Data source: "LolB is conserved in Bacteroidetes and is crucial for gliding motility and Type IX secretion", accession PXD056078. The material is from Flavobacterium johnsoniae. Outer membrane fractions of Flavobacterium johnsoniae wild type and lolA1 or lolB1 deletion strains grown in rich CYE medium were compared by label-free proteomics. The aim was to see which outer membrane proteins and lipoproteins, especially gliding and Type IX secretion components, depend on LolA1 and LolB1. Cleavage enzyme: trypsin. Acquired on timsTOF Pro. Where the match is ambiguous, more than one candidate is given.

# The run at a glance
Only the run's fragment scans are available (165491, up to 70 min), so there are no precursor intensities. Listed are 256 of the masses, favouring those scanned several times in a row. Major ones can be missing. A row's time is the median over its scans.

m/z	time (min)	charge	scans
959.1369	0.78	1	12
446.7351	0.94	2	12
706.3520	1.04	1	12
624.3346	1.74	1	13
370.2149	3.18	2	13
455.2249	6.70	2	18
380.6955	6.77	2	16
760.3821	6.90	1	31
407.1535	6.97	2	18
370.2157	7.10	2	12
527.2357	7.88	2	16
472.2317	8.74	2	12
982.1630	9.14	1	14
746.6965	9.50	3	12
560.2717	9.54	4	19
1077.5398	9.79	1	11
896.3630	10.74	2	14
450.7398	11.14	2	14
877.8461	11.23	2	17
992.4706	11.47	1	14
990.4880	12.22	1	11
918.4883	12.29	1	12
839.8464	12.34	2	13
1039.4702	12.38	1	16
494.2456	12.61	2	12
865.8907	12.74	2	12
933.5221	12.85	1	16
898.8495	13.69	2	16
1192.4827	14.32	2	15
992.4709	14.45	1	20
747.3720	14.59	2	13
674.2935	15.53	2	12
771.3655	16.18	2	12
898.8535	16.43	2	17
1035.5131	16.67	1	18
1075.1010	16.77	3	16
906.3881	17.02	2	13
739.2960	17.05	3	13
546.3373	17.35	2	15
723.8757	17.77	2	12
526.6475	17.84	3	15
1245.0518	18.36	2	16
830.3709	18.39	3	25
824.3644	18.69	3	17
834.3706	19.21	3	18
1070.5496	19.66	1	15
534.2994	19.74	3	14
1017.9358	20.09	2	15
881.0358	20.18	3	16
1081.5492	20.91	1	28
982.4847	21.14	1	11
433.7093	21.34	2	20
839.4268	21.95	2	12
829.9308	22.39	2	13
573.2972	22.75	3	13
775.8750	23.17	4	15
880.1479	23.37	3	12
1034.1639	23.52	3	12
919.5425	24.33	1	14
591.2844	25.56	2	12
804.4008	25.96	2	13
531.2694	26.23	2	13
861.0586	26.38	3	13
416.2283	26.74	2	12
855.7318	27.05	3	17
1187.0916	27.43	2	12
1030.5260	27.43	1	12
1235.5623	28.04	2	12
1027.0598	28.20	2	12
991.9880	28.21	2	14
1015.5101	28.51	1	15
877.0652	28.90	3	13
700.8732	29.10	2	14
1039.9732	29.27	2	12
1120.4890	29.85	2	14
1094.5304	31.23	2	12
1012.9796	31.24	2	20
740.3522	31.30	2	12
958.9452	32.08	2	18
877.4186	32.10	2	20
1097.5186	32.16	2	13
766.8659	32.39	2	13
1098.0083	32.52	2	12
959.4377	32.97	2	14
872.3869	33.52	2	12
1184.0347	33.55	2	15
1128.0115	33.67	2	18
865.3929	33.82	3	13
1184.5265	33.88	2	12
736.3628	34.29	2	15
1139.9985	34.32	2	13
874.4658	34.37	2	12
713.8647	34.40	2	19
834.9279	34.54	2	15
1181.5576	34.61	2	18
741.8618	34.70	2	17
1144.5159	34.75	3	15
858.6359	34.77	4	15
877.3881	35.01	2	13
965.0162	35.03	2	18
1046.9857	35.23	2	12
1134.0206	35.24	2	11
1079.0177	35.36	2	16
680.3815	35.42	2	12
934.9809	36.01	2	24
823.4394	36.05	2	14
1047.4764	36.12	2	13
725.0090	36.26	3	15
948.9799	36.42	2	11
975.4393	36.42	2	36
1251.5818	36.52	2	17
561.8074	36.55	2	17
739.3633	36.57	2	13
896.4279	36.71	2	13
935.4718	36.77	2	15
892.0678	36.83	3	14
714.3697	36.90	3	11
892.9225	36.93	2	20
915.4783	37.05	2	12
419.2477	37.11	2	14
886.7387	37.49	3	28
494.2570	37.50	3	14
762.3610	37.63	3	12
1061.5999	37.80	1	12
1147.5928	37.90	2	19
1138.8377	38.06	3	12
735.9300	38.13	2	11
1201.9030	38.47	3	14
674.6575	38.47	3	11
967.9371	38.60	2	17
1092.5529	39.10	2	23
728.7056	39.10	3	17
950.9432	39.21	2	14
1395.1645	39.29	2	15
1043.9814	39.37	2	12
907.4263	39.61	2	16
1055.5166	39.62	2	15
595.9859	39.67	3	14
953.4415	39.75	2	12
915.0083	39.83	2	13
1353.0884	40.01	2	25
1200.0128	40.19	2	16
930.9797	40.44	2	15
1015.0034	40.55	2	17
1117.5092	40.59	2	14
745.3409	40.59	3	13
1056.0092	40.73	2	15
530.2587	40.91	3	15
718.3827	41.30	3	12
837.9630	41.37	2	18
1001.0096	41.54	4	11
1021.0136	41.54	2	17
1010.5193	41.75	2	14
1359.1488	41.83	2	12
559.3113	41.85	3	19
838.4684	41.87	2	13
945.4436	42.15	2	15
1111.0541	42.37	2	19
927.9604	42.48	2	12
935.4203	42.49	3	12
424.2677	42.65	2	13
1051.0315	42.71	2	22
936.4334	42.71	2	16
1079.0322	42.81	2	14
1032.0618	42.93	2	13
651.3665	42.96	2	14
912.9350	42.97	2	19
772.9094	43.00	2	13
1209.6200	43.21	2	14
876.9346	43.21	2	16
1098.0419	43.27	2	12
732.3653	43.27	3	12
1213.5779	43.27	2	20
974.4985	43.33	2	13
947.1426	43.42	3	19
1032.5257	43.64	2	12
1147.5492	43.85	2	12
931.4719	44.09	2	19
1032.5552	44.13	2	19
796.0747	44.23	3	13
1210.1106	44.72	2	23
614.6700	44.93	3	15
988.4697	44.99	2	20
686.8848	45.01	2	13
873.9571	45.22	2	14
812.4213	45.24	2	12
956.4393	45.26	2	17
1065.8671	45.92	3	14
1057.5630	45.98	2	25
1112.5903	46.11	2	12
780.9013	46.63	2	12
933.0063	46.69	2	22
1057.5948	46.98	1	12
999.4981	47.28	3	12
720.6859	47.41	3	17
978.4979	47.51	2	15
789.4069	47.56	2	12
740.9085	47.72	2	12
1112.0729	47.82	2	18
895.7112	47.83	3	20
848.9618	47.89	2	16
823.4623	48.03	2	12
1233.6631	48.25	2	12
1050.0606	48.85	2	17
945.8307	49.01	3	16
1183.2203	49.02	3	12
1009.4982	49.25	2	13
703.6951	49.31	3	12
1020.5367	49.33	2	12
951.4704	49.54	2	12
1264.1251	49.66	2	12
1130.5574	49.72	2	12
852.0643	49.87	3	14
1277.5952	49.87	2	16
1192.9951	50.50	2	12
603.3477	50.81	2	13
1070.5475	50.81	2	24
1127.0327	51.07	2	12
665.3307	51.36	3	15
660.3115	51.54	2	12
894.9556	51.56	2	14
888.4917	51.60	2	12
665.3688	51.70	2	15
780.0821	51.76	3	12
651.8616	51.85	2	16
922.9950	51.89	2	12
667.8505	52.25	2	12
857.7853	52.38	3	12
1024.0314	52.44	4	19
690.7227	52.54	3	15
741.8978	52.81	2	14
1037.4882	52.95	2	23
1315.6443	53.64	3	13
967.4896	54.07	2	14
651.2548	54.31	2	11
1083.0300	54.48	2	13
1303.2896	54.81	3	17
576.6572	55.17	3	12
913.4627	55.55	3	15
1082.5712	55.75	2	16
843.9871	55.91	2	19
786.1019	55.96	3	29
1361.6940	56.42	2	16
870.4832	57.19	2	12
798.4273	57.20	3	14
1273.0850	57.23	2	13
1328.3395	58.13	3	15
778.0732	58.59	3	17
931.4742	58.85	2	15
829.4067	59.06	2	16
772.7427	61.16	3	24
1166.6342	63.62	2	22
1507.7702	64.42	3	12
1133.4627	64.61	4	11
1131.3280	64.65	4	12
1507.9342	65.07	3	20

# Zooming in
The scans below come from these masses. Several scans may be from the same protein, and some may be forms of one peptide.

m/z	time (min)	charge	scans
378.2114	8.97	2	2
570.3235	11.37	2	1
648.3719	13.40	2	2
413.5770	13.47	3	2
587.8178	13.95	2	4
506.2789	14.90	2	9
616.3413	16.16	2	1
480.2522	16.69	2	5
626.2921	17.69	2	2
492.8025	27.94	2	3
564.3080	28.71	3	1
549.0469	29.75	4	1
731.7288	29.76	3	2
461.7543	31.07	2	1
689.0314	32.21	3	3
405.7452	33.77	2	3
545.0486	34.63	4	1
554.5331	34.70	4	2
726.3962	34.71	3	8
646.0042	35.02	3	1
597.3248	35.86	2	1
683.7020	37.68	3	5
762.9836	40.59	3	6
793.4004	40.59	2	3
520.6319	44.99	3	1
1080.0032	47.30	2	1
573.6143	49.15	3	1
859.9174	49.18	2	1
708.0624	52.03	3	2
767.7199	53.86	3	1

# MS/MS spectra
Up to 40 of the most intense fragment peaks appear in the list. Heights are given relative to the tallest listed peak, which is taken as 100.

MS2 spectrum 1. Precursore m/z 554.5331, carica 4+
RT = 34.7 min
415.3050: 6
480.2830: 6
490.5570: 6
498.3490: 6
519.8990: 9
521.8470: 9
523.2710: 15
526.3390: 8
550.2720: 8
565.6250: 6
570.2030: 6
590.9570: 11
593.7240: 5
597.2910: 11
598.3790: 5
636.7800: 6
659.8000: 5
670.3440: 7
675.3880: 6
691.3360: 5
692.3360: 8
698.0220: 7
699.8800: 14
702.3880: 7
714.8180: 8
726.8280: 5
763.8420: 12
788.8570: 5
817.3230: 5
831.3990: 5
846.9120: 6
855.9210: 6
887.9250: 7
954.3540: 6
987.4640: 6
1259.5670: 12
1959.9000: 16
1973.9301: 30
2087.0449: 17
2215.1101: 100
Peak labels: no ion series assigned
Best match: no confident match

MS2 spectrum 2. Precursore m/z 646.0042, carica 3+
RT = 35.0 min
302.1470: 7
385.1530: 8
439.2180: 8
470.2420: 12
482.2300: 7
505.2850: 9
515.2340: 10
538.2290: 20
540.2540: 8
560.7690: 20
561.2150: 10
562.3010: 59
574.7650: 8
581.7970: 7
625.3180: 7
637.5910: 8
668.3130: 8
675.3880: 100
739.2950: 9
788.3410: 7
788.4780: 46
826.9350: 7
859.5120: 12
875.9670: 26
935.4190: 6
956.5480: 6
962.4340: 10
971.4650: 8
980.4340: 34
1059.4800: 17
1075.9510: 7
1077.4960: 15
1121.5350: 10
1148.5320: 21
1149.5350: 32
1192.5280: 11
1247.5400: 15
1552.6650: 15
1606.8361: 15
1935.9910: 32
Peak labels:
| m/z | ion |
|---|---|
| 505.2850 | y4 |
| 562.3010 | y5 +G |
| 675.3880 | y6 +L |
| 788.4780 | y7 +I |
| 859.5120 | y8 +A |
| 956.5480 | y9 +P |
| 875.9670 | y16(2+) |
| 980.4340 | b9 |
| 1077.4960 | b10 +P |
| 1148.5320 | b11 +A |
| 574.7650 | b11(2+) |
| 962.4340 | b9-H2O |
| 1059.4800 | b10-H2O |
| 1935.9910 | precursor |
Best match: GQVVEHESNPAILGMINK
Confidence: 0.90
Protein: Large ribosomal subunit protein uL30 (rpmD, A5FN03)

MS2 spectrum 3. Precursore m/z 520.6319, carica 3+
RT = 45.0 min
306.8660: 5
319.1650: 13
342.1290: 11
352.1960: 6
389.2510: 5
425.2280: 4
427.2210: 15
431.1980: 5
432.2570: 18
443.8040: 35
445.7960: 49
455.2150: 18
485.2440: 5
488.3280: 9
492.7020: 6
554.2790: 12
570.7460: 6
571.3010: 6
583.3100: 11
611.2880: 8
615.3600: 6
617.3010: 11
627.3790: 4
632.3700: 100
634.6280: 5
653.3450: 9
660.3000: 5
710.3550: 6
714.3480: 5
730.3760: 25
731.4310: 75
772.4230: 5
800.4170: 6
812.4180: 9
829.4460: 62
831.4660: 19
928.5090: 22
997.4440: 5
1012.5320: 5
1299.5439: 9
Peak labels:
| m/z | ion |
|---|---|
| 432.2570 | y4 |
| 632.3700 | y6 +IS |
| 731.4310 | y7 +V |
| 617.3010 | b5 |
| 730.3760 | b6 +I |
| 829.4460 | b7 +V |
| 928.5090 | b8 +V |
| 485.2440 | b4-NH3 |
| 812.4180 | b7-NH3 |
| 342.1290 | PED internal |
| 455.2150 | PEDI internal |
| 554.2790 | PEDIV internal |
| 653.3450 | PEDIVV internal |
Best match: FKPEDIVVISLSGR
Confidence: 0.90
Protein: Tryptophan synthase beta chain (trpB, A5FA73)

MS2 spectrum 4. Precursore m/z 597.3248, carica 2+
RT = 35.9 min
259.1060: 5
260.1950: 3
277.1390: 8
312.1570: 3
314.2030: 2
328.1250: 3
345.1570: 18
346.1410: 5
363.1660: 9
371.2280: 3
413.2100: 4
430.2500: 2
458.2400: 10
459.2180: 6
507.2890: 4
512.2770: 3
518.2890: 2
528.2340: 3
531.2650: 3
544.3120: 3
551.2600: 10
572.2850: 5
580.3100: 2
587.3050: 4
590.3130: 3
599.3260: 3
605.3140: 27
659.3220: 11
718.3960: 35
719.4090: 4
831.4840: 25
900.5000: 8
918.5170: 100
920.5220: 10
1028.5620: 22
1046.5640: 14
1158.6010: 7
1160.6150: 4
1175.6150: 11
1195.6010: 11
Peak labels:
| m/z | ion |
|---|---|
| 260.1950 | y2 +IK |
| 518.2890 | y4 +EE |
| 605.3140 | y5 +S |
| 718.3960 | y6 +I |
| 831.4840 | y7 +I |
| 918.5170 | y8 +S |
| 1046.5640 | y9 +Q |
| 363.1660 | b3 +FQS |
| 371.2280 | y3-H2O |
| 587.3050 | y5-H2O |
| 900.5000 | y8-H2O |
| 1028.5620 | y9-H2O |
| 259.1060 | b2-NH3 |
| 345.1570 | b3-H2O |
| 346.1410 | b3-NH3 |
| 458.2400 | b4-H2O |
| 459.2180 | b4-NH3 |
Best match: FQSIISEEIK
Confidence: 0.99
Protein: Tryptophan synthase beta chain (trpB, A5FA73)

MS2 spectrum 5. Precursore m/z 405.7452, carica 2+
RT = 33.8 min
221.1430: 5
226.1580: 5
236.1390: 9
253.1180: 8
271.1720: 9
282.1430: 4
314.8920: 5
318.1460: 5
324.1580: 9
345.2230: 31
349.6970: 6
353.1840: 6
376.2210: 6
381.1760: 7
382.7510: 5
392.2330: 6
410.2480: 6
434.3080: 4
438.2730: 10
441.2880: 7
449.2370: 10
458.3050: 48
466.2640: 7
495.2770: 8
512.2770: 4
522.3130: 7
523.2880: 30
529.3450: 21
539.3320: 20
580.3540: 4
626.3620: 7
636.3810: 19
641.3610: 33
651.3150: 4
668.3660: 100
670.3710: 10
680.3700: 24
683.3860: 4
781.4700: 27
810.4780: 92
Peak labels:
| m/z | ion |
|---|---|
| 345.2230 | y3 +GLR |
| 458.3050 | y4 +L |
| 529.3450 | y5 +A |
| 282.1430 | b3 +GLE[Dehydrated] |
| 353.1840 | b4 +A |
| 466.2640 | b5 +L |
| 523.2880 | b6 +G |
| 636.3810 | b7 +L |
| 271.1720 | y2-NH3 |
| 441.2880 | y4-NH3 |
| 221.1430 | y4-NH3(2+) |
| 438.2730 | a5 |
| 810.4780 | precursor |
Best match: GLE[Dehydrated]ALGLR
Confidence: 0.70
Protein: Large ribosomal subunit protein uL30 (rpmD, A5FN03), if the peptide is right

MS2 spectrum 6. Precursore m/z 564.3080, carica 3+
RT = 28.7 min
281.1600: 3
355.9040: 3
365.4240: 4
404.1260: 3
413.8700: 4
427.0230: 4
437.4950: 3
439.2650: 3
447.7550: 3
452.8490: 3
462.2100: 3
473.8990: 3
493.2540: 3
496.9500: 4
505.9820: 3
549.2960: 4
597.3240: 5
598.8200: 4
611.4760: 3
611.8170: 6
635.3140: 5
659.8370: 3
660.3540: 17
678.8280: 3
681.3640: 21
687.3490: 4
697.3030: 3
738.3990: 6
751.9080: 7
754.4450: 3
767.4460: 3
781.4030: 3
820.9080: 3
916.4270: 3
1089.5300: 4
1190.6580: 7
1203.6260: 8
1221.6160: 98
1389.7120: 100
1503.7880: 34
Peak labels: no ion series assigned
Best match: unknown

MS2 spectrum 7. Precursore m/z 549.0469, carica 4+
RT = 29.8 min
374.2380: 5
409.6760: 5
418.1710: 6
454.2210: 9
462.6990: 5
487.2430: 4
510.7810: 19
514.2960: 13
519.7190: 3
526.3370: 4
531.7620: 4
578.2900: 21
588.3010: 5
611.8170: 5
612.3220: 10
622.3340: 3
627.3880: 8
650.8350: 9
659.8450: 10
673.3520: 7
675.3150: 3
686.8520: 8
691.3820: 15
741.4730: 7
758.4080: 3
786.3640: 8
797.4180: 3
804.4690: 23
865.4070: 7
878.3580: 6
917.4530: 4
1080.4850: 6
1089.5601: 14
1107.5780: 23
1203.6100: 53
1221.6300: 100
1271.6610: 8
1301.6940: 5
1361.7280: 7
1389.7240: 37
Peak labels:
| m/z | ion |
|---|---|
| 374.2380 | y3 +INK |
| 578.2900 | y5 +GM[Oxidation] |
| 691.3820 | y6 +L |
| 804.4690 | y7 +I |
| 526.3370 | b5 |
| 510.7810 | b9(2+) |
| 1107.5780 | b10 +S |
| 1221.6300 | b11 +N |
| 659.8450 | b12(2+) +P |
| 1389.7240 | b13 +A |
| 627.3880 | y6-CH4SO |
| 1089.5601 | b10-H2O |
| 1203.6100 | b11-H2O |
| 650.8350 | b12-H2O(2+) |
| 686.8520 | b13-NH3(2+) |
| 1361.7280 | a13 |
Best match: KLGQVVEHESNPAILGM[Oxidation]INK
Confidence: 0.90
Protein: Large ribosomal subunit protein uL30 (rpmD, A5FN03)

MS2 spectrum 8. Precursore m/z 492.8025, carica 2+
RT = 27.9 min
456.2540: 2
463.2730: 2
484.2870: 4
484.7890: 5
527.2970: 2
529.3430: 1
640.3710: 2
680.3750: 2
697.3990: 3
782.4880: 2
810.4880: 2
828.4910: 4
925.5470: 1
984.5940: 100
Peak labels:
| m/z | ion |
|---|---|
| 529.3430 | y5 |
| 828.4910 | y8 +GLE |
| 456.2540 | b4 |
| 527.2970 | b5 +A |
| 640.3710 | b6 +L |
| 697.3990 | b7 +G |
| 810.4880 | b8 +L |
| 680.3750 | b7-NH3 |
| 782.4880 | a8 |
| 484.2870 | precursor-NH3(2+) |
| 984.5940 | precursor |
Best match: RGLEALGLR
Confidence: 0.99
Protein: Large ribosomal subunit protein uL30 (rpmD, A5FN03)

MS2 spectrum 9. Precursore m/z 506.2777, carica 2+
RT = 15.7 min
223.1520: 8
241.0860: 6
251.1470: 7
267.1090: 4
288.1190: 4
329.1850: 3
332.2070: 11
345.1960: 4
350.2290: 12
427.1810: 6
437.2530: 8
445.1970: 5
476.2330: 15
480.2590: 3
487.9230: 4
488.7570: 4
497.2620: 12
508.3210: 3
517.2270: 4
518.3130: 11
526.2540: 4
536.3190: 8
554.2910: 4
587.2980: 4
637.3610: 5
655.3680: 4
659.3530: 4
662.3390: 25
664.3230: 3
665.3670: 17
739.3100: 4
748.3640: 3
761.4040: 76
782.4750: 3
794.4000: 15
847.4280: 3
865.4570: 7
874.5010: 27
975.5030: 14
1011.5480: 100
Peak labels:
| m/z | ion |
|---|---|
| 476.2330 | y4 |
| 662.3390 | y6 +SV |
| 761.4040 | y7 +V |
| 874.5010 | y8 +L |
| 251.1470 | b2 +HL |
| 437.2530 | b4 +VS |
| 536.3190 | b5 +V |
| 665.3670 | b6 +E |
| 794.4000 | b7 +E |
| 865.4570 | b8 +A |
| 329.1850 | y3-H2O |
| 332.2070 | b3-H2O |
| 518.3130 | b5-H2O |
| 847.4280 | b8-H2O |
| 223.1520 | a2 |
| 497.2620 | precursor-H2O(2+) |
| 1011.5480 | precursor |
| 445.1970 | SVEE internal |
Best match: HLVSVEEAK
Confidence: 0.99
Protein: Large ribosomal subunit protein uL30 (rpmD, A5FN03)

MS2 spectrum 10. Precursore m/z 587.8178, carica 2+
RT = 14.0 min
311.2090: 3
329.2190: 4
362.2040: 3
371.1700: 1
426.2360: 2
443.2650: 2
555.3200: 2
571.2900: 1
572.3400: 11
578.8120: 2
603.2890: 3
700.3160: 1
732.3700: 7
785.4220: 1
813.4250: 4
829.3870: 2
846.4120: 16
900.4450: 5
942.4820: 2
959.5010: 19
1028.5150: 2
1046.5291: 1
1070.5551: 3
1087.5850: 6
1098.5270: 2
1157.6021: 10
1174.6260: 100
Peak labels:
| m/z | ion |
|---|---|
| 362.2040 | y3 +SQK |
| 572.3400 | y5 +PL |
| 732.3700 | y6 +C[Carbamidomethyl] |
| 846.4120 | y7 +N |
| 959.5010 | y8 +I |
| 1087.5850 | y9 +K |
| 329.2190 | b3 +SKI |
| 443.2650 | b4 +N |
| 603.2890 | b5 +C[Carbamidomethyl] |
| 813.4250 | b7 +PL |
| 900.4450 | b8 +S |
| 1028.5150 | b9 +Q |
| 555.3200 | y5-NH3 |
| 829.3870 | y7-NH3 |
| 942.4820 | y8-NH3 |
| 1070.5551 | y9-NH3 |
| 311.2090 | b3-H2O |
| 426.2360 | b4-NH3 |
| 578.8120 | precursor-H2O(2+) |
| 1174.6260 | precursor |
Best match: SKINC[Carbamidomethyl]PLSQK
Confidence: 0.99
Protein: Large ribosomal subunit protein uL30 (rpmD, A5FN03)

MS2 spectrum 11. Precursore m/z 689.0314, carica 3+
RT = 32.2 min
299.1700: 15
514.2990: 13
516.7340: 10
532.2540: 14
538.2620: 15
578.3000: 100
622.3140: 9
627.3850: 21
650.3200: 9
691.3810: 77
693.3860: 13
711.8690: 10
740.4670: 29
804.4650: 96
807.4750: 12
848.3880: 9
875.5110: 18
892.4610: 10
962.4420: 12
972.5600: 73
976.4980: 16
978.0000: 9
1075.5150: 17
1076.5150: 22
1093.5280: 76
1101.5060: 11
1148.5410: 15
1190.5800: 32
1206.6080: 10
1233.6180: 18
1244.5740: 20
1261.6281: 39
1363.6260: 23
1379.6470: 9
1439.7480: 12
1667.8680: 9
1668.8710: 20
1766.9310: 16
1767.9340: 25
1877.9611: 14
Against scan 7, this peptide measures about 128.09 Da lighter. The peaks in common include scan 7's y5, y6 and y7. Moved by the same mass: that scan's b11 to 1093.5280 (b10 here), b13 to 1261.6281 (b12 here).
Peak labels:
| m/z | ion |
|---|---|
| 578.3000 | y5 |
| 691.3810 | y6 +L |
| 804.4650 | y7 +I |
| 875.5110 | y8 +A |
| 972.5600 | y9 +P |
| 1439.7480 | y13 |
| 1667.8680 | y15 +VE |
| 1766.9310 | y16 +V |
| 976.4980 | y18(2+) +GQ |
| 299.1700 | b3 +LGQ |
| 892.4610 | b8 |
| 1093.5280 | b10 +SN |
| 1190.5800 | b11 +P |
| 1261.6281 | b12 +A |
| 514.2990 | y5-CH4SO |
| 627.3850 | y6-CH4SO |
| 740.4670 | y7-CH4SO |
| 711.8690 | y13-NH3(2+) |
| 1877.9611 | y17-NH3 |
| 962.4420 | b9-NH3 |
| 1075.5150 | b10-H2O |
| 1076.5150 | b10-NH3 |
| 538.2620 | b10-H2O(2+) |
| 1244.5740 | b12-NH3 |
| 622.3140 | b12-H2O(2+) |
| 1767.9340 | y16 13C |
Best match: LGQVVEHESNPAILGM[Oxidation]INK
Confidence: 0.99
Protein: Large ribosomal subunit protein uL30 (rpmD, A5FN03)

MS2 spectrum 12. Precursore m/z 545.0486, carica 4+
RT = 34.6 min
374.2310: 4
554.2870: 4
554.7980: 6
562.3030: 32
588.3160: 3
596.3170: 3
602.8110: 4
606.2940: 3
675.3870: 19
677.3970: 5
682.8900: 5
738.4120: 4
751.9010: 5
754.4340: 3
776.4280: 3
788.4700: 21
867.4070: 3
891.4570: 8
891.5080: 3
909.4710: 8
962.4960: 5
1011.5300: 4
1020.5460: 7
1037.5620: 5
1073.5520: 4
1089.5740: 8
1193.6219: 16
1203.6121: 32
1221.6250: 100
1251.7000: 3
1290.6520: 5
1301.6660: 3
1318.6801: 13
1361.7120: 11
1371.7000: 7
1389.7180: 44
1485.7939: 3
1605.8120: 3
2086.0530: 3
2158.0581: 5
Compared with scan 7, this peptide measures about 15.99 Da lighter. Recurring here: scan 7's b11 and b13. Shifted by that mass: scan 7's y5 to 562.3030, y6 to 675.3870, y7 to 788.4700.
Peak labels:
| m/z | ion |
|---|---|
| 562.3030 | y5 |
| 675.3870 | y6 +L |
| 788.4700 | y7 +I |
| 891.5080 | b8 |
| 1020.5460 | b9 +E |
| 554.2870 | b10(2+) +S |
| 1221.6250 | b11 +N |
| 1318.6801 | b12 +P |
| 1389.7180 | b13 +A |
| 751.9010 | b14(2+) +I |
| 1089.5740 | b10-H2O |
| 1203.6121 | b11-H2O |
| 602.8110 | b11-NH3(2+) |
| 1301.6660 | b12-NH3 |
| 1371.7000 | b13-H2O |
| 1193.6219 | a11 |
| 1361.7120 | a13 |
Best match: KLGQVVEHESNPAILGMINK
Confidence: 0.90
Protein: Large ribosomal subunit protein uL30 (rpmD, A5FN03)

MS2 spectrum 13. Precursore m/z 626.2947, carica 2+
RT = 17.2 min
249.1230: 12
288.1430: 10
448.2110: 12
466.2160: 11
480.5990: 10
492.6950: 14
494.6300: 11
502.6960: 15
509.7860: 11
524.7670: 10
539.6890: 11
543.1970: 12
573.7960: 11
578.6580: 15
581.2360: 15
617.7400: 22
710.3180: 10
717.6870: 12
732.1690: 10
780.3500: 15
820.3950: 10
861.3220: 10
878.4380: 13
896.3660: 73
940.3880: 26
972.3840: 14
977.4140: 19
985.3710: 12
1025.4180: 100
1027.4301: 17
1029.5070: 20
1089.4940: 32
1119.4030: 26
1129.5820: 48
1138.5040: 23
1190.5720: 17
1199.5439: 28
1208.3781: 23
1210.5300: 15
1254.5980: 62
Peak labels:
| m/z | ion |
|---|---|
| 710.3180 | y5 |
| 896.3660 | y7 +GE |
| 1025.4180 | y8 +E |
| 1138.5040 | y9 +I |
Best match: IIEGEENEYR
Confidence: 0.90
Protein: histidine kinase (BKM63_09095, A0A1J7BWI4)

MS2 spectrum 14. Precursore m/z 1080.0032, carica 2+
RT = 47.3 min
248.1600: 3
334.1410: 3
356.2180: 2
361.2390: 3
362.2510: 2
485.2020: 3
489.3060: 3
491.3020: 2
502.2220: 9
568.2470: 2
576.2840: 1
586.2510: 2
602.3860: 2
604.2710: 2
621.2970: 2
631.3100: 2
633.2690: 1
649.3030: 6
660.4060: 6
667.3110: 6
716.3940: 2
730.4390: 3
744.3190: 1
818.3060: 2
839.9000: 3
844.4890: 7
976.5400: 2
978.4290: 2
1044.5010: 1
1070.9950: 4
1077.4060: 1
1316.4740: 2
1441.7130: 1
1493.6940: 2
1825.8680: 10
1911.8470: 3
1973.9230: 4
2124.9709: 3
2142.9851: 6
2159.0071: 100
Peak labels:
| m/z | ion |
|---|---|
| 248.1600 | y2 +TK |
| 361.2390 | y3 +L |
| 489.3060 | y4 +Q |
| 602.3860 | y5 +L |
| 730.4390 | y7 +AG |
| 844.4890 | y8 +N |
| 839.9000 | y16(2+) |
| 1825.8680 | y17 +F |
| 334.1410 | b3 +GEF |
| 568.2470 | b5 +FS |
| 667.3110 | b6 +V |
| 1911.8470 | b18 |
| 649.3030 | b6-H2O |
| 1070.9950 | precursor-H2O(2+) |
| 2159.0071 | precursor |
Best match: GEFFSVTDDDAMNAGLQLTK
Confidence: 0.99
Protein: Tryptophan synthase beta chain (trpB, A5FA73)

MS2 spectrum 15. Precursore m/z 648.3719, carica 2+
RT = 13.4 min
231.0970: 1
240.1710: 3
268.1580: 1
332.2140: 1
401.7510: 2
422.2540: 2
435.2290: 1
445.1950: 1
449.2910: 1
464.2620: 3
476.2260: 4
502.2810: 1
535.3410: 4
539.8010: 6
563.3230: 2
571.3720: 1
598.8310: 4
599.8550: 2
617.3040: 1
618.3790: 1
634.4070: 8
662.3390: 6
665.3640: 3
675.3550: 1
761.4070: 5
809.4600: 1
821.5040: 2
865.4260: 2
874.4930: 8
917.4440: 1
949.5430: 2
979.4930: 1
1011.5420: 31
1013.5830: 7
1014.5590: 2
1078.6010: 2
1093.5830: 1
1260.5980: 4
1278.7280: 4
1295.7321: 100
Compared with scan 9, this peptide measures about 284.19 Da heavier. Shared peaks include scan 9's y4, y6, y7 and y8. Shifted by that mass: that scan's b2 to 535.3410 (b4 here), b6 to 949.5430 (b8 here), b7 to 1078.6010 (b9 here).
Peak labels:
| m/z | ion |
|---|---|
| 476.2260 | y4 |
| 662.3390 | y6 +SV |
| 761.4070 | y7 +V |
| 874.4930 | y8 +L |
| 1011.5420 | y9 +H |
| 598.8310 | y10(2+) +K[Carbamidomethyl] |
| 422.2540 | b3 +VK[Carbamidomethyl]H |
| 535.3410 | b4 +L |
| 634.4070 | b5 +V |
| 949.5430 | b8 +SVE |
| 1078.6010 | b9 +E |
| 539.8010 | b9(2+) |
| 401.7510 | b7-H2O(2+) |
| 1295.7321 | precursor |
| 445.1950 | SVEE internal |
Best match: VK[Carbamidomethyl]HLVSVEEAK
Confidence: 0.70
Protein: Large ribosomal subunit protein uL30 (rpmD, A5FN03), if the peptide is right

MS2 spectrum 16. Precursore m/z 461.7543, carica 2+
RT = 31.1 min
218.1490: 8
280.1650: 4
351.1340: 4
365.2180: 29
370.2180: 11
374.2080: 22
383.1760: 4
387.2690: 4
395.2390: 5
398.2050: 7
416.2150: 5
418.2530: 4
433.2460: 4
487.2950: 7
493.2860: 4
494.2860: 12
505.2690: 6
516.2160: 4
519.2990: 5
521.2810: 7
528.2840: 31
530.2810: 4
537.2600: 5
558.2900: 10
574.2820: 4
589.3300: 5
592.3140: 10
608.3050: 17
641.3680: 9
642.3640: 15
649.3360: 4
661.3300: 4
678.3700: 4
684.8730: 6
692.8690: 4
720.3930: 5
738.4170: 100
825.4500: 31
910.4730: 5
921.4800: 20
Peak labels:
| m/z | ion |
|---|---|
| 218.1490 | y2 +AK |
| 365.2180 | y3 +F |
| 528.2840 | y4 +Y |
| 641.3680 | y5 +L |
| 738.4170 | y6 +P |
| 825.4500 | y7 +S |
| 558.2900 | b5 |
| 374.2080 | PLY internal |
| 592.3140 | PLYFA internal |
Best match: PSPLYFAK
Confidence: 0.99
Protein: Tryptophan synthase beta chain (trpB, A5FA73)

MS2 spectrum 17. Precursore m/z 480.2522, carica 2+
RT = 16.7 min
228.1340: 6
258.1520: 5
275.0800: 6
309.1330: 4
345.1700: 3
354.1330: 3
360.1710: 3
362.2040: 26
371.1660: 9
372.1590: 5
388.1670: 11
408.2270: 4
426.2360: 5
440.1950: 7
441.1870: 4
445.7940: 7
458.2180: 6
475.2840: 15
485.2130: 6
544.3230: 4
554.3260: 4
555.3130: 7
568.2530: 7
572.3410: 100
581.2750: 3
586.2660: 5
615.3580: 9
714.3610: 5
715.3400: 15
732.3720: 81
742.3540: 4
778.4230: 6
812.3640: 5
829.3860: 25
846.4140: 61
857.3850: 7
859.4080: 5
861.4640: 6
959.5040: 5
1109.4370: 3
Relative to scan 10, this peptide measures about 215.13 Da lighter. Recurring here: scan 10's y3, y5, y6 and y7. Moved by the same mass: scan 10's b4 to 228.1340 (b2 here), b5 to 388.1670 (b3 here).
Peak labels:
| m/z | ion |
|---|---|
| 362.2040 | y3 +SQK |
| 475.2840 | y4 +L |
| 572.3410 | y5 +P |
| 732.3720 | y6 +C[Carbamidomethyl] |
| 846.4140 | y7 +N |
| 228.1340 | b2 +IN |
| 388.1670 | b3 +C[Carbamidomethyl] |
| 485.2130 | b4 +P |
| 554.3260 | y5-H2O |
| 555.3130 | y5-NH3 |
| 714.3610 | y6-H2O |
| 715.3400 | y6-NH3 |
| 829.3860 | y7-NH3 |
| 581.2750 | b5-NH3 |
| 360.1710 | a3 |
| 959.5040 | precursor |
| 275.0800 | NC[Carbamidomethyl] internal |
| 426.2360 | PLSQ internal |
Best match: INC[Carbamidomethyl]PLSQK
Confidence: 0.99
Protein: Large ribosomal subunit protein uL30 (rpmD, A5FN03)

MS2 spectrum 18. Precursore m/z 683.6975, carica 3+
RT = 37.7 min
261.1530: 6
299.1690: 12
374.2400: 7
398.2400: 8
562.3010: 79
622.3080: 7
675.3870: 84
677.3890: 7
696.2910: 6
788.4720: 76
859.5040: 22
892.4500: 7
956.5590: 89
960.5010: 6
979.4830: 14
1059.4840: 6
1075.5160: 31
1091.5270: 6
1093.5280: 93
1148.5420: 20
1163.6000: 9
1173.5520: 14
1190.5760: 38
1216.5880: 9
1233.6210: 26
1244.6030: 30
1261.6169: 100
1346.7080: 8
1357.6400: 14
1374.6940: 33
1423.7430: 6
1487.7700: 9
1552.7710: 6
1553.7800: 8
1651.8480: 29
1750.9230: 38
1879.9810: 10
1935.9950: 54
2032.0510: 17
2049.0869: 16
Against scan 11, the neutral mass is about 16.00 Da lighter. The peaks in common include scan 11's b3, b8, b10, b11 and b12. Shifted by that mass: that scan's y5 to 562.3010, y6 to 675.3870, y7 to 788.4720, y8 to 859.5040, y9 to 956.5590.
Peak labels:
| m/z | ion |
|---|---|
| 261.1530 | y2 +NK |
| 374.2400 | y3 +I |
| 562.3010 | y5 +GM |
| 675.3870 | y6 +L |
| 788.4720 | y7 +I |
| 859.5040 | y8 +A |
| 956.5590 | y9 +P |
| 1423.7430 | y13 |
| 1552.7710 | y14 +E |
| 1651.8480 | y15 +V |
| 1750.9230 | y16 +V |
| 1935.9950 | y18 +GQ |
| 299.1690 | b3 +LGQ |
| 398.2400 | b4 +V |
| 892.4500 | b8 |
| 979.4830 | b9 +S |
| 1093.5280 | b10 +N |
| 1190.5760 | b11 +P |
| 1261.6169 | b12 +A |
| 1374.6940 | b13 +I |
| 1487.7700 | b14 +L |
| 1075.5160 | b10-H2O |
| 1173.5520 | b11-NH3 |
| 1244.6030 | b12-NH3 |
| 622.3080 | b12-H2O(2+) |
| 1233.6210 | a12 |
| 1346.7080 | a13 |
| 2049.0869 | precursor |
| 1553.7800 | y14 13C |
Best match: LGQVVEHESNPAILGMINK
Confidence: 0.99
Protein: Large ribosomal subunit protein uL30 (rpmD, A5FN03)

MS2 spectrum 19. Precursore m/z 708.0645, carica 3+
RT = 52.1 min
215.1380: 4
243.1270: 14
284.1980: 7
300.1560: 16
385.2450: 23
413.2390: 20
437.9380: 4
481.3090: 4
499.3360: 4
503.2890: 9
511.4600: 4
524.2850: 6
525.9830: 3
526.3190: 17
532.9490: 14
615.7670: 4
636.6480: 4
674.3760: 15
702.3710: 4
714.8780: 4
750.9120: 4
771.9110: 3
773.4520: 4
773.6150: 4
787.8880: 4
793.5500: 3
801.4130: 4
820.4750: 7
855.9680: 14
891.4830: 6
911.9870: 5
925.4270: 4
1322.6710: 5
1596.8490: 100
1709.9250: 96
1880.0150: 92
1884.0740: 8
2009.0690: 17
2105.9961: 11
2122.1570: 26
Peak labels:
| m/z | ion |
|---|---|
| 503.2890 | y4 |
| 891.4830 | y8 |
| 714.8780 | y13(2+) |
| 1596.8490 | y15 +PA |
| 1709.9250 | y16 +I |
| 1880.0150 | y18 +GI |
| 2009.0690 | y19 +E |
| 300.1560 | b3 +LEG |
| 413.2390 | b4 +I |
| 526.3190 | b5 +I |
| 215.1380 | a2 |
| 385.2450 | a4 |
| 702.3710 | precursor-NH3(3+) |
| 2122.1570 | precursor |
| 284.1980 | GII internal |
Best match: LEGIIPAIESAHAFAVLDQK
Confidence: 0.90
Protein: Tryptophan synthase beta chain (trpB, A5FA73)

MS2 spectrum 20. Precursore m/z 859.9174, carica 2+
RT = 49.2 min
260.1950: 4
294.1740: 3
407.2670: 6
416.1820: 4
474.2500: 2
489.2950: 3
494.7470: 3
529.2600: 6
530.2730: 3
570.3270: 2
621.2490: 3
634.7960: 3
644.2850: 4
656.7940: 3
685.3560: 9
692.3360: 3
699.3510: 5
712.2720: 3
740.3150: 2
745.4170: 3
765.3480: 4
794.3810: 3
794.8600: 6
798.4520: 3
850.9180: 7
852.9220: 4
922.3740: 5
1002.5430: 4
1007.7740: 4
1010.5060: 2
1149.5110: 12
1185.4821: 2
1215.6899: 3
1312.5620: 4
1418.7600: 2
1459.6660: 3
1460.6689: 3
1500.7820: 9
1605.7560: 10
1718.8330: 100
Peak labels:
| m/z | ion |
|---|---|
| 260.1950 | y2 +KL |
| 407.2670 | y3 +F |
| 570.3270 | y4 +Y |
| 685.3560 | y5 +D |
| 798.4520 | y6 +I |
| 416.1820 | b4 |
| 529.2600 | b5 +L |
| 644.2850 | b6 +D |
| 1149.5110 | b10 |
| 1312.5620 | b11 +Y |
| 656.7940 | b11(2+) |
| 1459.6660 | b12 +F |
| 794.3810 | b13(2+) +K |
| 740.3150 | b7-H2O |
| 850.9180 | precursor-H2O(2+) |
| 1718.8330 | precursor |
| 1460.6689 | b12 13C |
Best match: GDKDLDNYIDYFKL
Confidence: 0.99
Protein: Tryptophan synthase beta chain (trpB, A5FA73)

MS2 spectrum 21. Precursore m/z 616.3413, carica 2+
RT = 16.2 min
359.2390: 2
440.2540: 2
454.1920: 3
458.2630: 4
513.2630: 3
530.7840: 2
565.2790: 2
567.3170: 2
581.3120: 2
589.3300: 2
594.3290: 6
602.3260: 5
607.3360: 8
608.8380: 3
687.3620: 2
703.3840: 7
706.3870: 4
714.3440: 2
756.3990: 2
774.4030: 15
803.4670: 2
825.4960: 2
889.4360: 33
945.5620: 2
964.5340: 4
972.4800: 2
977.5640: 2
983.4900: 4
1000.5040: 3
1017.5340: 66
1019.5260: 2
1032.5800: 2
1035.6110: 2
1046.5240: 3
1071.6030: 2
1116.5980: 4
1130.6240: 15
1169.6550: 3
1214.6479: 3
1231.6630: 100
Peak labels:
| m/z | ion |
|---|---|
| 359.2390 | y3 +AIR |
| 602.3260 | y5 +NE |
| 703.3840 | y6 +T |
| 774.4030 | y7 +A |
| 889.4360 | y8 +D |
| 1017.5340 | y9 +K |
| 1130.6240 | y10 +L |
| 458.2630 | b4 |
| 756.3990 | y7-H2O |
| 1000.5040 | y9-NH3 |
| 440.2540 | b4-H2O |
| 607.3360 | precursor-H2O(2+) |
| 1231.6630 | precursor |
Best match: TLKDATNEAIR
Confidence: 0.99
Protein: Tryptophan synthase beta chain (trpB, A5FA73)

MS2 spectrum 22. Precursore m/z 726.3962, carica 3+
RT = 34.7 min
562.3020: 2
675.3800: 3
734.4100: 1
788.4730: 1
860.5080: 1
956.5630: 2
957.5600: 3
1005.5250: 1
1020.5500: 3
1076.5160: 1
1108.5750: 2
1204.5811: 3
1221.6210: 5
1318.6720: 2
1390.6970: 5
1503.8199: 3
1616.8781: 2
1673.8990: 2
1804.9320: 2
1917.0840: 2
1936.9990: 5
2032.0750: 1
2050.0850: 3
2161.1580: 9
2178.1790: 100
Same neutral mass as scan 12, in a different charge state and at about the same time. Recurring here: scan 12's b9, b11, b12, y5, y6 and y7.
Peak labels:
| m/z | ion |
|---|---|
| 562.3020 | y5 |
| 675.3800 | y6 +L |
| 788.4730 | y7 +I |
| 956.5630 | y9 +PA |
| 1020.5500 | b9 |
| 1221.6210 | b11 +SN |
| 1318.6720 | b12 +P |
| 2032.0750 | y19-NH3 |
| 1204.5811 | b11-NH3 |
Best match: KLGQVVEHESNPAILGMINK
Confidence: 0.90
Protein: Large ribosomal subunit protein uL30 (rpmD, A5FN03)

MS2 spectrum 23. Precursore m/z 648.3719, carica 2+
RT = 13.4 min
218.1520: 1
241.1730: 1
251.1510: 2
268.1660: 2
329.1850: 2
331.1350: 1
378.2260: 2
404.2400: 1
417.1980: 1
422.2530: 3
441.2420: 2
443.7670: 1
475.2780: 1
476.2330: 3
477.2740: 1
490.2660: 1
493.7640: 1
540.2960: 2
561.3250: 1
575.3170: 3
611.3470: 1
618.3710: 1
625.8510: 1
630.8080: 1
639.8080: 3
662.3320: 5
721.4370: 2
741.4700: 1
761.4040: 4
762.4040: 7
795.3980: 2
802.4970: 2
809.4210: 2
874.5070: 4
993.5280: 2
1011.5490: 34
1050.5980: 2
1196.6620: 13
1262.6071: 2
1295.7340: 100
Compared with scan 9, this peptide measures about 284.19 Da heavier. Recurring here: scan 9's y4, y6 and y7. Moved by the same mass: that scan's b4 to 721.4370 (b6 here).
Peak labels:
| m/z | ion |
|---|---|
| 218.1520 | y2 +AK |
| 476.2330 | y4 +EE |
| 662.3320 | y6 +SV |
| 761.4040 | y7 +V |
| 1011.5490 | y9 +HL |
| 1196.6620 | y10 +K[Carbamidomethyl] |
| 422.2530 | b3 +VK[Carbamidomethyl]H |
| 721.4370 | b6 +LVS |
| 475.2780 | b8(2+) +VE |
| 575.3170 | b10(2+) +EA |
| 329.1850 | y3-H2O |
| 993.5280 | y9-H2O |
| 268.1660 | b2-NH3 |
| 404.2400 | b3-H2O |
| 802.4970 | b7-H2O |
| 1295.7340 | precursor |
Best match: VK[Carbamidomethyl]HLVSVEEAK
Confidence: 0.85
Protein: Large ribosomal subunit protein uL30 (rpmD, A5FN03)

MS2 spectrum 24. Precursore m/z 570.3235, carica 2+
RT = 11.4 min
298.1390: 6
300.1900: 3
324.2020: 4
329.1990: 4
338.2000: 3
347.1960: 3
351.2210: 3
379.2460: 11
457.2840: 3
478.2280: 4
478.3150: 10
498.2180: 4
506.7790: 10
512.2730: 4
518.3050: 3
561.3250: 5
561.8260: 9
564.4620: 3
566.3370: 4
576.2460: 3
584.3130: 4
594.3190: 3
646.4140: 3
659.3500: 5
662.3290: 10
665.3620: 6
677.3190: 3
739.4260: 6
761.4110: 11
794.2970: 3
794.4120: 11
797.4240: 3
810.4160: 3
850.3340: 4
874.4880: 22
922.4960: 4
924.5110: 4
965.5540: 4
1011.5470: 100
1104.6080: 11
Relative to scan 9, the neutral mass is about 128.09 Da heavier. Shared peaks include scan 9's y6, y7 and y8. Shifted by that mass: that scan's b2 to 379.2460 (b3 here), b7 to 922.4960 (b8 here).
Peak labels:
| m/z | ion |
|---|---|
| 347.1960 | y3 +EAK |
| 662.3290 | y6 +SVE |
| 761.4110 | y7 +V |
| 874.4880 | y8 +L |
| 1011.5470 | y9 +H |
| 379.2460 | b3 +KHL |
| 478.3150 | b4 +V |
| 922.4960 | b8 |
| 646.4140 | b6-H2O |
| 324.2020 | b6-NH3(2+) |
| 561.3250 | precursor-H2O(2+) |
| 300.1900 | LVS internal |
Best match: KHLVSVEEAK
Confidence: 0.99
Protein: Large ribosomal subunit protein uL30 (rpmD, A5FN03)

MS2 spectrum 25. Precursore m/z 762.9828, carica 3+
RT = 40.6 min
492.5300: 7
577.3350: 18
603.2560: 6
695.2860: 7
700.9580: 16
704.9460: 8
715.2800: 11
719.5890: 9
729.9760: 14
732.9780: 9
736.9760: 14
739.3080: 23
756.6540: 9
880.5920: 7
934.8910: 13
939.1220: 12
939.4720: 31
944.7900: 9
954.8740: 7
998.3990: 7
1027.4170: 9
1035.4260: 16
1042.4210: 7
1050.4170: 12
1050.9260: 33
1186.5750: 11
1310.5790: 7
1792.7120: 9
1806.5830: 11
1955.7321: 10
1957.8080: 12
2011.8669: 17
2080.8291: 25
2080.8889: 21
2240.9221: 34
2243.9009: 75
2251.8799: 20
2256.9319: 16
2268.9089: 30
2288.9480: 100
Peak labels: no ion series assigned
Best match: not identified

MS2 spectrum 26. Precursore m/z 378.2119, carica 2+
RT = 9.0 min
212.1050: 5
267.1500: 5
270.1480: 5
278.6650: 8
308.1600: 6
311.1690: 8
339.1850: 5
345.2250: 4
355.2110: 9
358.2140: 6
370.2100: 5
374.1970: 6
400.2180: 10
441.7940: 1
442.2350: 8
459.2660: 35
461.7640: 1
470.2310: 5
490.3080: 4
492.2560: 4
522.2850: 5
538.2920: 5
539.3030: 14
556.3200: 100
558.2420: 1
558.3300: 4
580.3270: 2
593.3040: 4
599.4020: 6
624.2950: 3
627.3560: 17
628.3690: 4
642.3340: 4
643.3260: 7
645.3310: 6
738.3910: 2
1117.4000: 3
Peak labels:
| m/z | ion |
|---|---|
| 345.2250 | y3 +VAR |
| 459.2660 | y4 +N |
| 556.3200 | y5 +P |
| 278.6650 | y5(2+) |
| 627.3560 | y6 +A |
| 442.2350 | y4-NH3 |
| 270.1480 | y5-NH3(2+) |
| 492.2560 | b5-H2O |
| 212.1050 | PN internal |
| 311.1690 | PNV internal |
Best match: QAPNVAR
Confidence: 0.99
Protein: Tryptophan synthase beta chain (trpB, A5FA73)

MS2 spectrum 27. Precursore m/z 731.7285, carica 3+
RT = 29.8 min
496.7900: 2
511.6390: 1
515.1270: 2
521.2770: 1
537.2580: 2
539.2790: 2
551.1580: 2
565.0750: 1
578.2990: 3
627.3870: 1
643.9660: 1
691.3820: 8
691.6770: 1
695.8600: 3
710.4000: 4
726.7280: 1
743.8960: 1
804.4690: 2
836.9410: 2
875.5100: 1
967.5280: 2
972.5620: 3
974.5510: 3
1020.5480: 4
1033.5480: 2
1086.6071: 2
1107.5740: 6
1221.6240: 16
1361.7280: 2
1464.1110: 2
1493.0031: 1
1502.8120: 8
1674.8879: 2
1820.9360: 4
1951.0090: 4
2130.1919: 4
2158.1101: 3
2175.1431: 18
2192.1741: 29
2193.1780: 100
The same neutral mass as scan 7, in a different charge state and at about the same time. Recurring here: that scan's b10, b11, y5, y6 and y7.
Peak labels:
| m/z | ion |
|---|---|
| 521.2770 | y4 |
| 578.2990 | y5 +G |
| 691.3820 | y6 +L |
| 804.4690 | y7 +I |
| 875.5100 | y8 +A |
| 972.5620 | y9 +P |
| 1086.6071 | y10 +N |
| 1020.5480 | b9 |
| 1107.5740 | b10 +S |
| 1221.6240 | b11 +N |
| 1502.8120 | b14 +PAI |
| 836.9410 | b16(2+) +LG |
| 627.3870 | y6-CH4SO |
| 710.4000 | precursor-CH4SO(3+) |
| 2193.1780 | precursor |
Best match: KLGQVVEHESNPAILGM[Oxidation]INK
Confidence: 0.90
Protein: Large ribosomal subunit protein uL30 (rpmD, A5FN03)

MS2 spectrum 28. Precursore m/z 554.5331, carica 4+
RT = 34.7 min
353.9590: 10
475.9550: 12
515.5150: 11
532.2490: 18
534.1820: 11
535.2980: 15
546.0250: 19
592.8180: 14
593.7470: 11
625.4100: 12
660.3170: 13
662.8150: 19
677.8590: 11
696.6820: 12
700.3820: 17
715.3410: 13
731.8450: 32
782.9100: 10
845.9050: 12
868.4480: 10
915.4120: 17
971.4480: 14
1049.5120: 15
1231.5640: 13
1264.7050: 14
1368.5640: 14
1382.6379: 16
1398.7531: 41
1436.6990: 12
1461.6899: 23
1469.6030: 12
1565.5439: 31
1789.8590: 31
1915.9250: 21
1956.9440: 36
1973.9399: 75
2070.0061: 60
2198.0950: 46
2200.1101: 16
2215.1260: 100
Peak labels: no ion series assigned
Best match: unidentified

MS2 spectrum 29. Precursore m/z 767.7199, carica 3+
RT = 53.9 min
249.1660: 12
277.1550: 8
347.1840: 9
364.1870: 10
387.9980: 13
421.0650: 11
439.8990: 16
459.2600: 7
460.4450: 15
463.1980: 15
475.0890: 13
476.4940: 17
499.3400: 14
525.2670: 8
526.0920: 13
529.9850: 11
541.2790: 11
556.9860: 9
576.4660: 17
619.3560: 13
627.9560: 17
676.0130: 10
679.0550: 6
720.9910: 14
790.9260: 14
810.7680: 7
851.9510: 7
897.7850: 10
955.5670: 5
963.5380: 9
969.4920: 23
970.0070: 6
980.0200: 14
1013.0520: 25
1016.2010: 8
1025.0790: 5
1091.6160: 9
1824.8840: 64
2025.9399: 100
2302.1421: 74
Peak labels:
| m/z | ion |
|---|---|
| 619.3560 | y10(2+) |
| 1824.8840 | y15 |
| 969.4920 | y16(2+) +I |
| 277.1550 | b2 +YL |
| 364.1870 | b3 +S |
| 459.2600 | b4-H2O |
Best match: YLSIMDEPDFKAEFNQLLK
Confidence: 0.60
Protein: Tryptophan synthase beta chain (trpB, A5FA73), if the peptide is right

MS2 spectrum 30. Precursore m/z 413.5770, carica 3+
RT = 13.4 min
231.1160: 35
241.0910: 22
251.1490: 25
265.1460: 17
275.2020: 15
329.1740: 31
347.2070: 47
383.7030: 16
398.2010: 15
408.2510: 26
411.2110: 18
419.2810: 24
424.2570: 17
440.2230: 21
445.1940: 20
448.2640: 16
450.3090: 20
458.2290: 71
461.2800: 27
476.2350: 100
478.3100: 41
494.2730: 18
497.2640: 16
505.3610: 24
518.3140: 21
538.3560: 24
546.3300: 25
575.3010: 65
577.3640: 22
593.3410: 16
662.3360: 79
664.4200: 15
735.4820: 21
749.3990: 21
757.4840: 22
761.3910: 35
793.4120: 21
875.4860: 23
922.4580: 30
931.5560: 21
Relative to scan 23, this peptide measures about 57.02 Da lighter. Shared peaks include that scan's y4, y6 and y7. Moved by the same mass: that scan's b6 to 664.4200.
Peak labels:
| m/z | ion |
|---|---|
| 476.2350 | y4 |
| 575.3010 | y5 +V |
| 662.3360 | y6 +S |
| 761.3910 | y7 +V |
| 478.3100 | b4 |
| 664.4200 | b6 +VS |
| 458.2290 | y4-H2O |
| 497.2640 | y9-H2O(2+) |
| 461.2800 | b4-NH3 |
| 875.4860 | b8-NH3 |
| 251.1490 | HL internal |
| 445.1940 | SVEE internal |
Best match: VKHLVSVEEAK
Confidence: 0.90
Protein: Large ribosomal subunit protein uL30 (rpmD, A5FN03)

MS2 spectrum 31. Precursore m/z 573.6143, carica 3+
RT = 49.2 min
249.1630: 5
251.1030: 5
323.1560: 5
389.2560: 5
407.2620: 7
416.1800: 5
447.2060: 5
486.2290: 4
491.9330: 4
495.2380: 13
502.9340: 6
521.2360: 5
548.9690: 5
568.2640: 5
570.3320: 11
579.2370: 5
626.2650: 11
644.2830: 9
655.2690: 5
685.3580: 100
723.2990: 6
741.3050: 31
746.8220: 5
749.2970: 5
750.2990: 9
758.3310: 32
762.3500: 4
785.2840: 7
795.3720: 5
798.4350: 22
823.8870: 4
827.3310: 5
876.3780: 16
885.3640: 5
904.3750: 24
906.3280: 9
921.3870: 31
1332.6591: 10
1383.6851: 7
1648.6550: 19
The same neutral mass as scan 20, in a different charge state and at about the same time. Recurring here: scan 20's b4, b6, y3, y4, y5 and y6.
Peak labels:
| m/z | ion |
|---|---|
| 407.2620 | y3 +FKL |
| 570.3320 | y4 +Y |
| 685.3580 | y5 +D |
| 798.4350 | y6 +I |
| 416.1800 | b4 |
| 644.2830 | b6 +LD |
| 758.3310 | b7 +N |
| 921.3870 | b8 +Y |
| 389.2560 | y3-H2O |
| 741.3050 | b7-NH3 |
| 904.3750 | b8-NH3 |
Best match: GDKDLDNYIDYFKL
Confidence: 0.99
Protein: Tryptophan synthase beta chain (trpB, A5FA73)

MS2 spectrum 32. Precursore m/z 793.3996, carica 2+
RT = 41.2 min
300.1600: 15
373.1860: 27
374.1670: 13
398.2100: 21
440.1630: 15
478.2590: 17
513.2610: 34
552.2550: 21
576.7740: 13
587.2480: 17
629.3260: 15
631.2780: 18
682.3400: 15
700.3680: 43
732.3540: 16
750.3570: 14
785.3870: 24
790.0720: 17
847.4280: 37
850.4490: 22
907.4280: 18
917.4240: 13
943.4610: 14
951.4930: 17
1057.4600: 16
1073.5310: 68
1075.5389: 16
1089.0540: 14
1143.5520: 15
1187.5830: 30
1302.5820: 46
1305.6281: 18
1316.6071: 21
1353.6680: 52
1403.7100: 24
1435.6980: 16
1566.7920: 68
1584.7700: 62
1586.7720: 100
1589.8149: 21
Peak labels:
| m/z | ion |
|---|---|
| 700.3680 | y5 |
| 847.4280 | y6 +F |
| 1073.5310 | y8 +PE |
| 1187.5830 | y9 +N |
| 1302.5820 | y10 +D |
| 513.2610 | b5 |
| 374.1670 | PEF internal |
Best match: LAVDNPEFLNYYK
Confidence: 0.90
Protein: DUF2971 domain-containing protein (SAMN05444388_10397, A0A1M5KKQ3)

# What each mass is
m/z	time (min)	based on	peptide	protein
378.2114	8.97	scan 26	QAPNVAR	trpB
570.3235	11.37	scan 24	KHLVSVEEAK	rpmD
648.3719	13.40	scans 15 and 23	VK[Carbamidomethyl]HLVSVEEAK	rpmD
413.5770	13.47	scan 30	VKHLVSVEEAK	rpmD
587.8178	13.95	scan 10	SKINC[Carbamidomethyl]PLSQK	rpmD
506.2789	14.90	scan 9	HLVSVEEAK	rpmD
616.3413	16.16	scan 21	TLKDATNEAIR	trpB
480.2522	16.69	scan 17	INC[Carbamidomethyl]PLSQK	rpmD
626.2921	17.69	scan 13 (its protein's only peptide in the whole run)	IIEGEENEYR	histidine kinase (A0A1J7BWI4) (rests on one peptide)
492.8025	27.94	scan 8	RGLEALGLR	rpmD
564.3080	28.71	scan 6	unknown	-
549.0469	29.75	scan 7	KLGQVVEHESNPAILGM[Oxidation]INK	rpmD
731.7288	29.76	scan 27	KLGQVVEHESNPAILGM[Oxidation]INK	rpmD
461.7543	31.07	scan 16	PSPLYFAK	trpB
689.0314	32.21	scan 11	LGQVVEHESNPAILGM[Oxidation]INK	rpmD
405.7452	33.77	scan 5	GLE[Dehydrated]ALGLR (uncertain)	rpmD, if the peptide is right
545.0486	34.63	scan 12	KLGQVVEHESNPAILGMINK	rpmD
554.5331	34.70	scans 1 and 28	unknown	-
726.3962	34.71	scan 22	KLGQVVEHESNPAILGMINK	rpmD
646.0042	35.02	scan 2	GQVVEHESNPAILGMINK	rpmD
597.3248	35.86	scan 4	FQSIISEEIK	trpB
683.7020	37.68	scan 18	LGQVVEHESNPAILGMINK	rpmD
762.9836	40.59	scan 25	unknown	-
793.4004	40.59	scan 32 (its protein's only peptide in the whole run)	LAVDNPEFLNYYK	DUF2971 domain-containing protein (A0A1M5KKQ3) (rests on one peptide)
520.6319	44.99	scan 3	FKPEDIVVISLSGR	trpB
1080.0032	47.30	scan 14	GEFFSVTDDDAMNAGLQLTK	trpB
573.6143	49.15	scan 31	GDKDLDNYIDYFKL	trpB
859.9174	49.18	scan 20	GDKDLDNYIDYFKL	trpB
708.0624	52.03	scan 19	LEGIIPAIESAHAFAVLDQK	trpB
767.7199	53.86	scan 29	YLSIMDEPDFKAEFNQLLK (uncertain)	trpB, if the peptide is right

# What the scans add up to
- Scans 2, 7, 8, 9, 10, 11, 12, 17, 18, 22, 23, 24, 27 and 30: 9 peptides of Large ribosomal subunit protein uL30 (rpmD, A5FN03). These scans cover residues 11-60 of its 60 residues. Scans 5 and 15 may belong here too.
- Scans 3, 4, 14, 16, 19, 20, 21, 26 and 31: 8 peptides of Tryptophan synthase beta chain (trpB, A5FA73). These scans cover residues 58-65, 144-150, 167-177, 206-215, 325-364 and 366-393 of its 393 residues. Scan 29 may belong here too.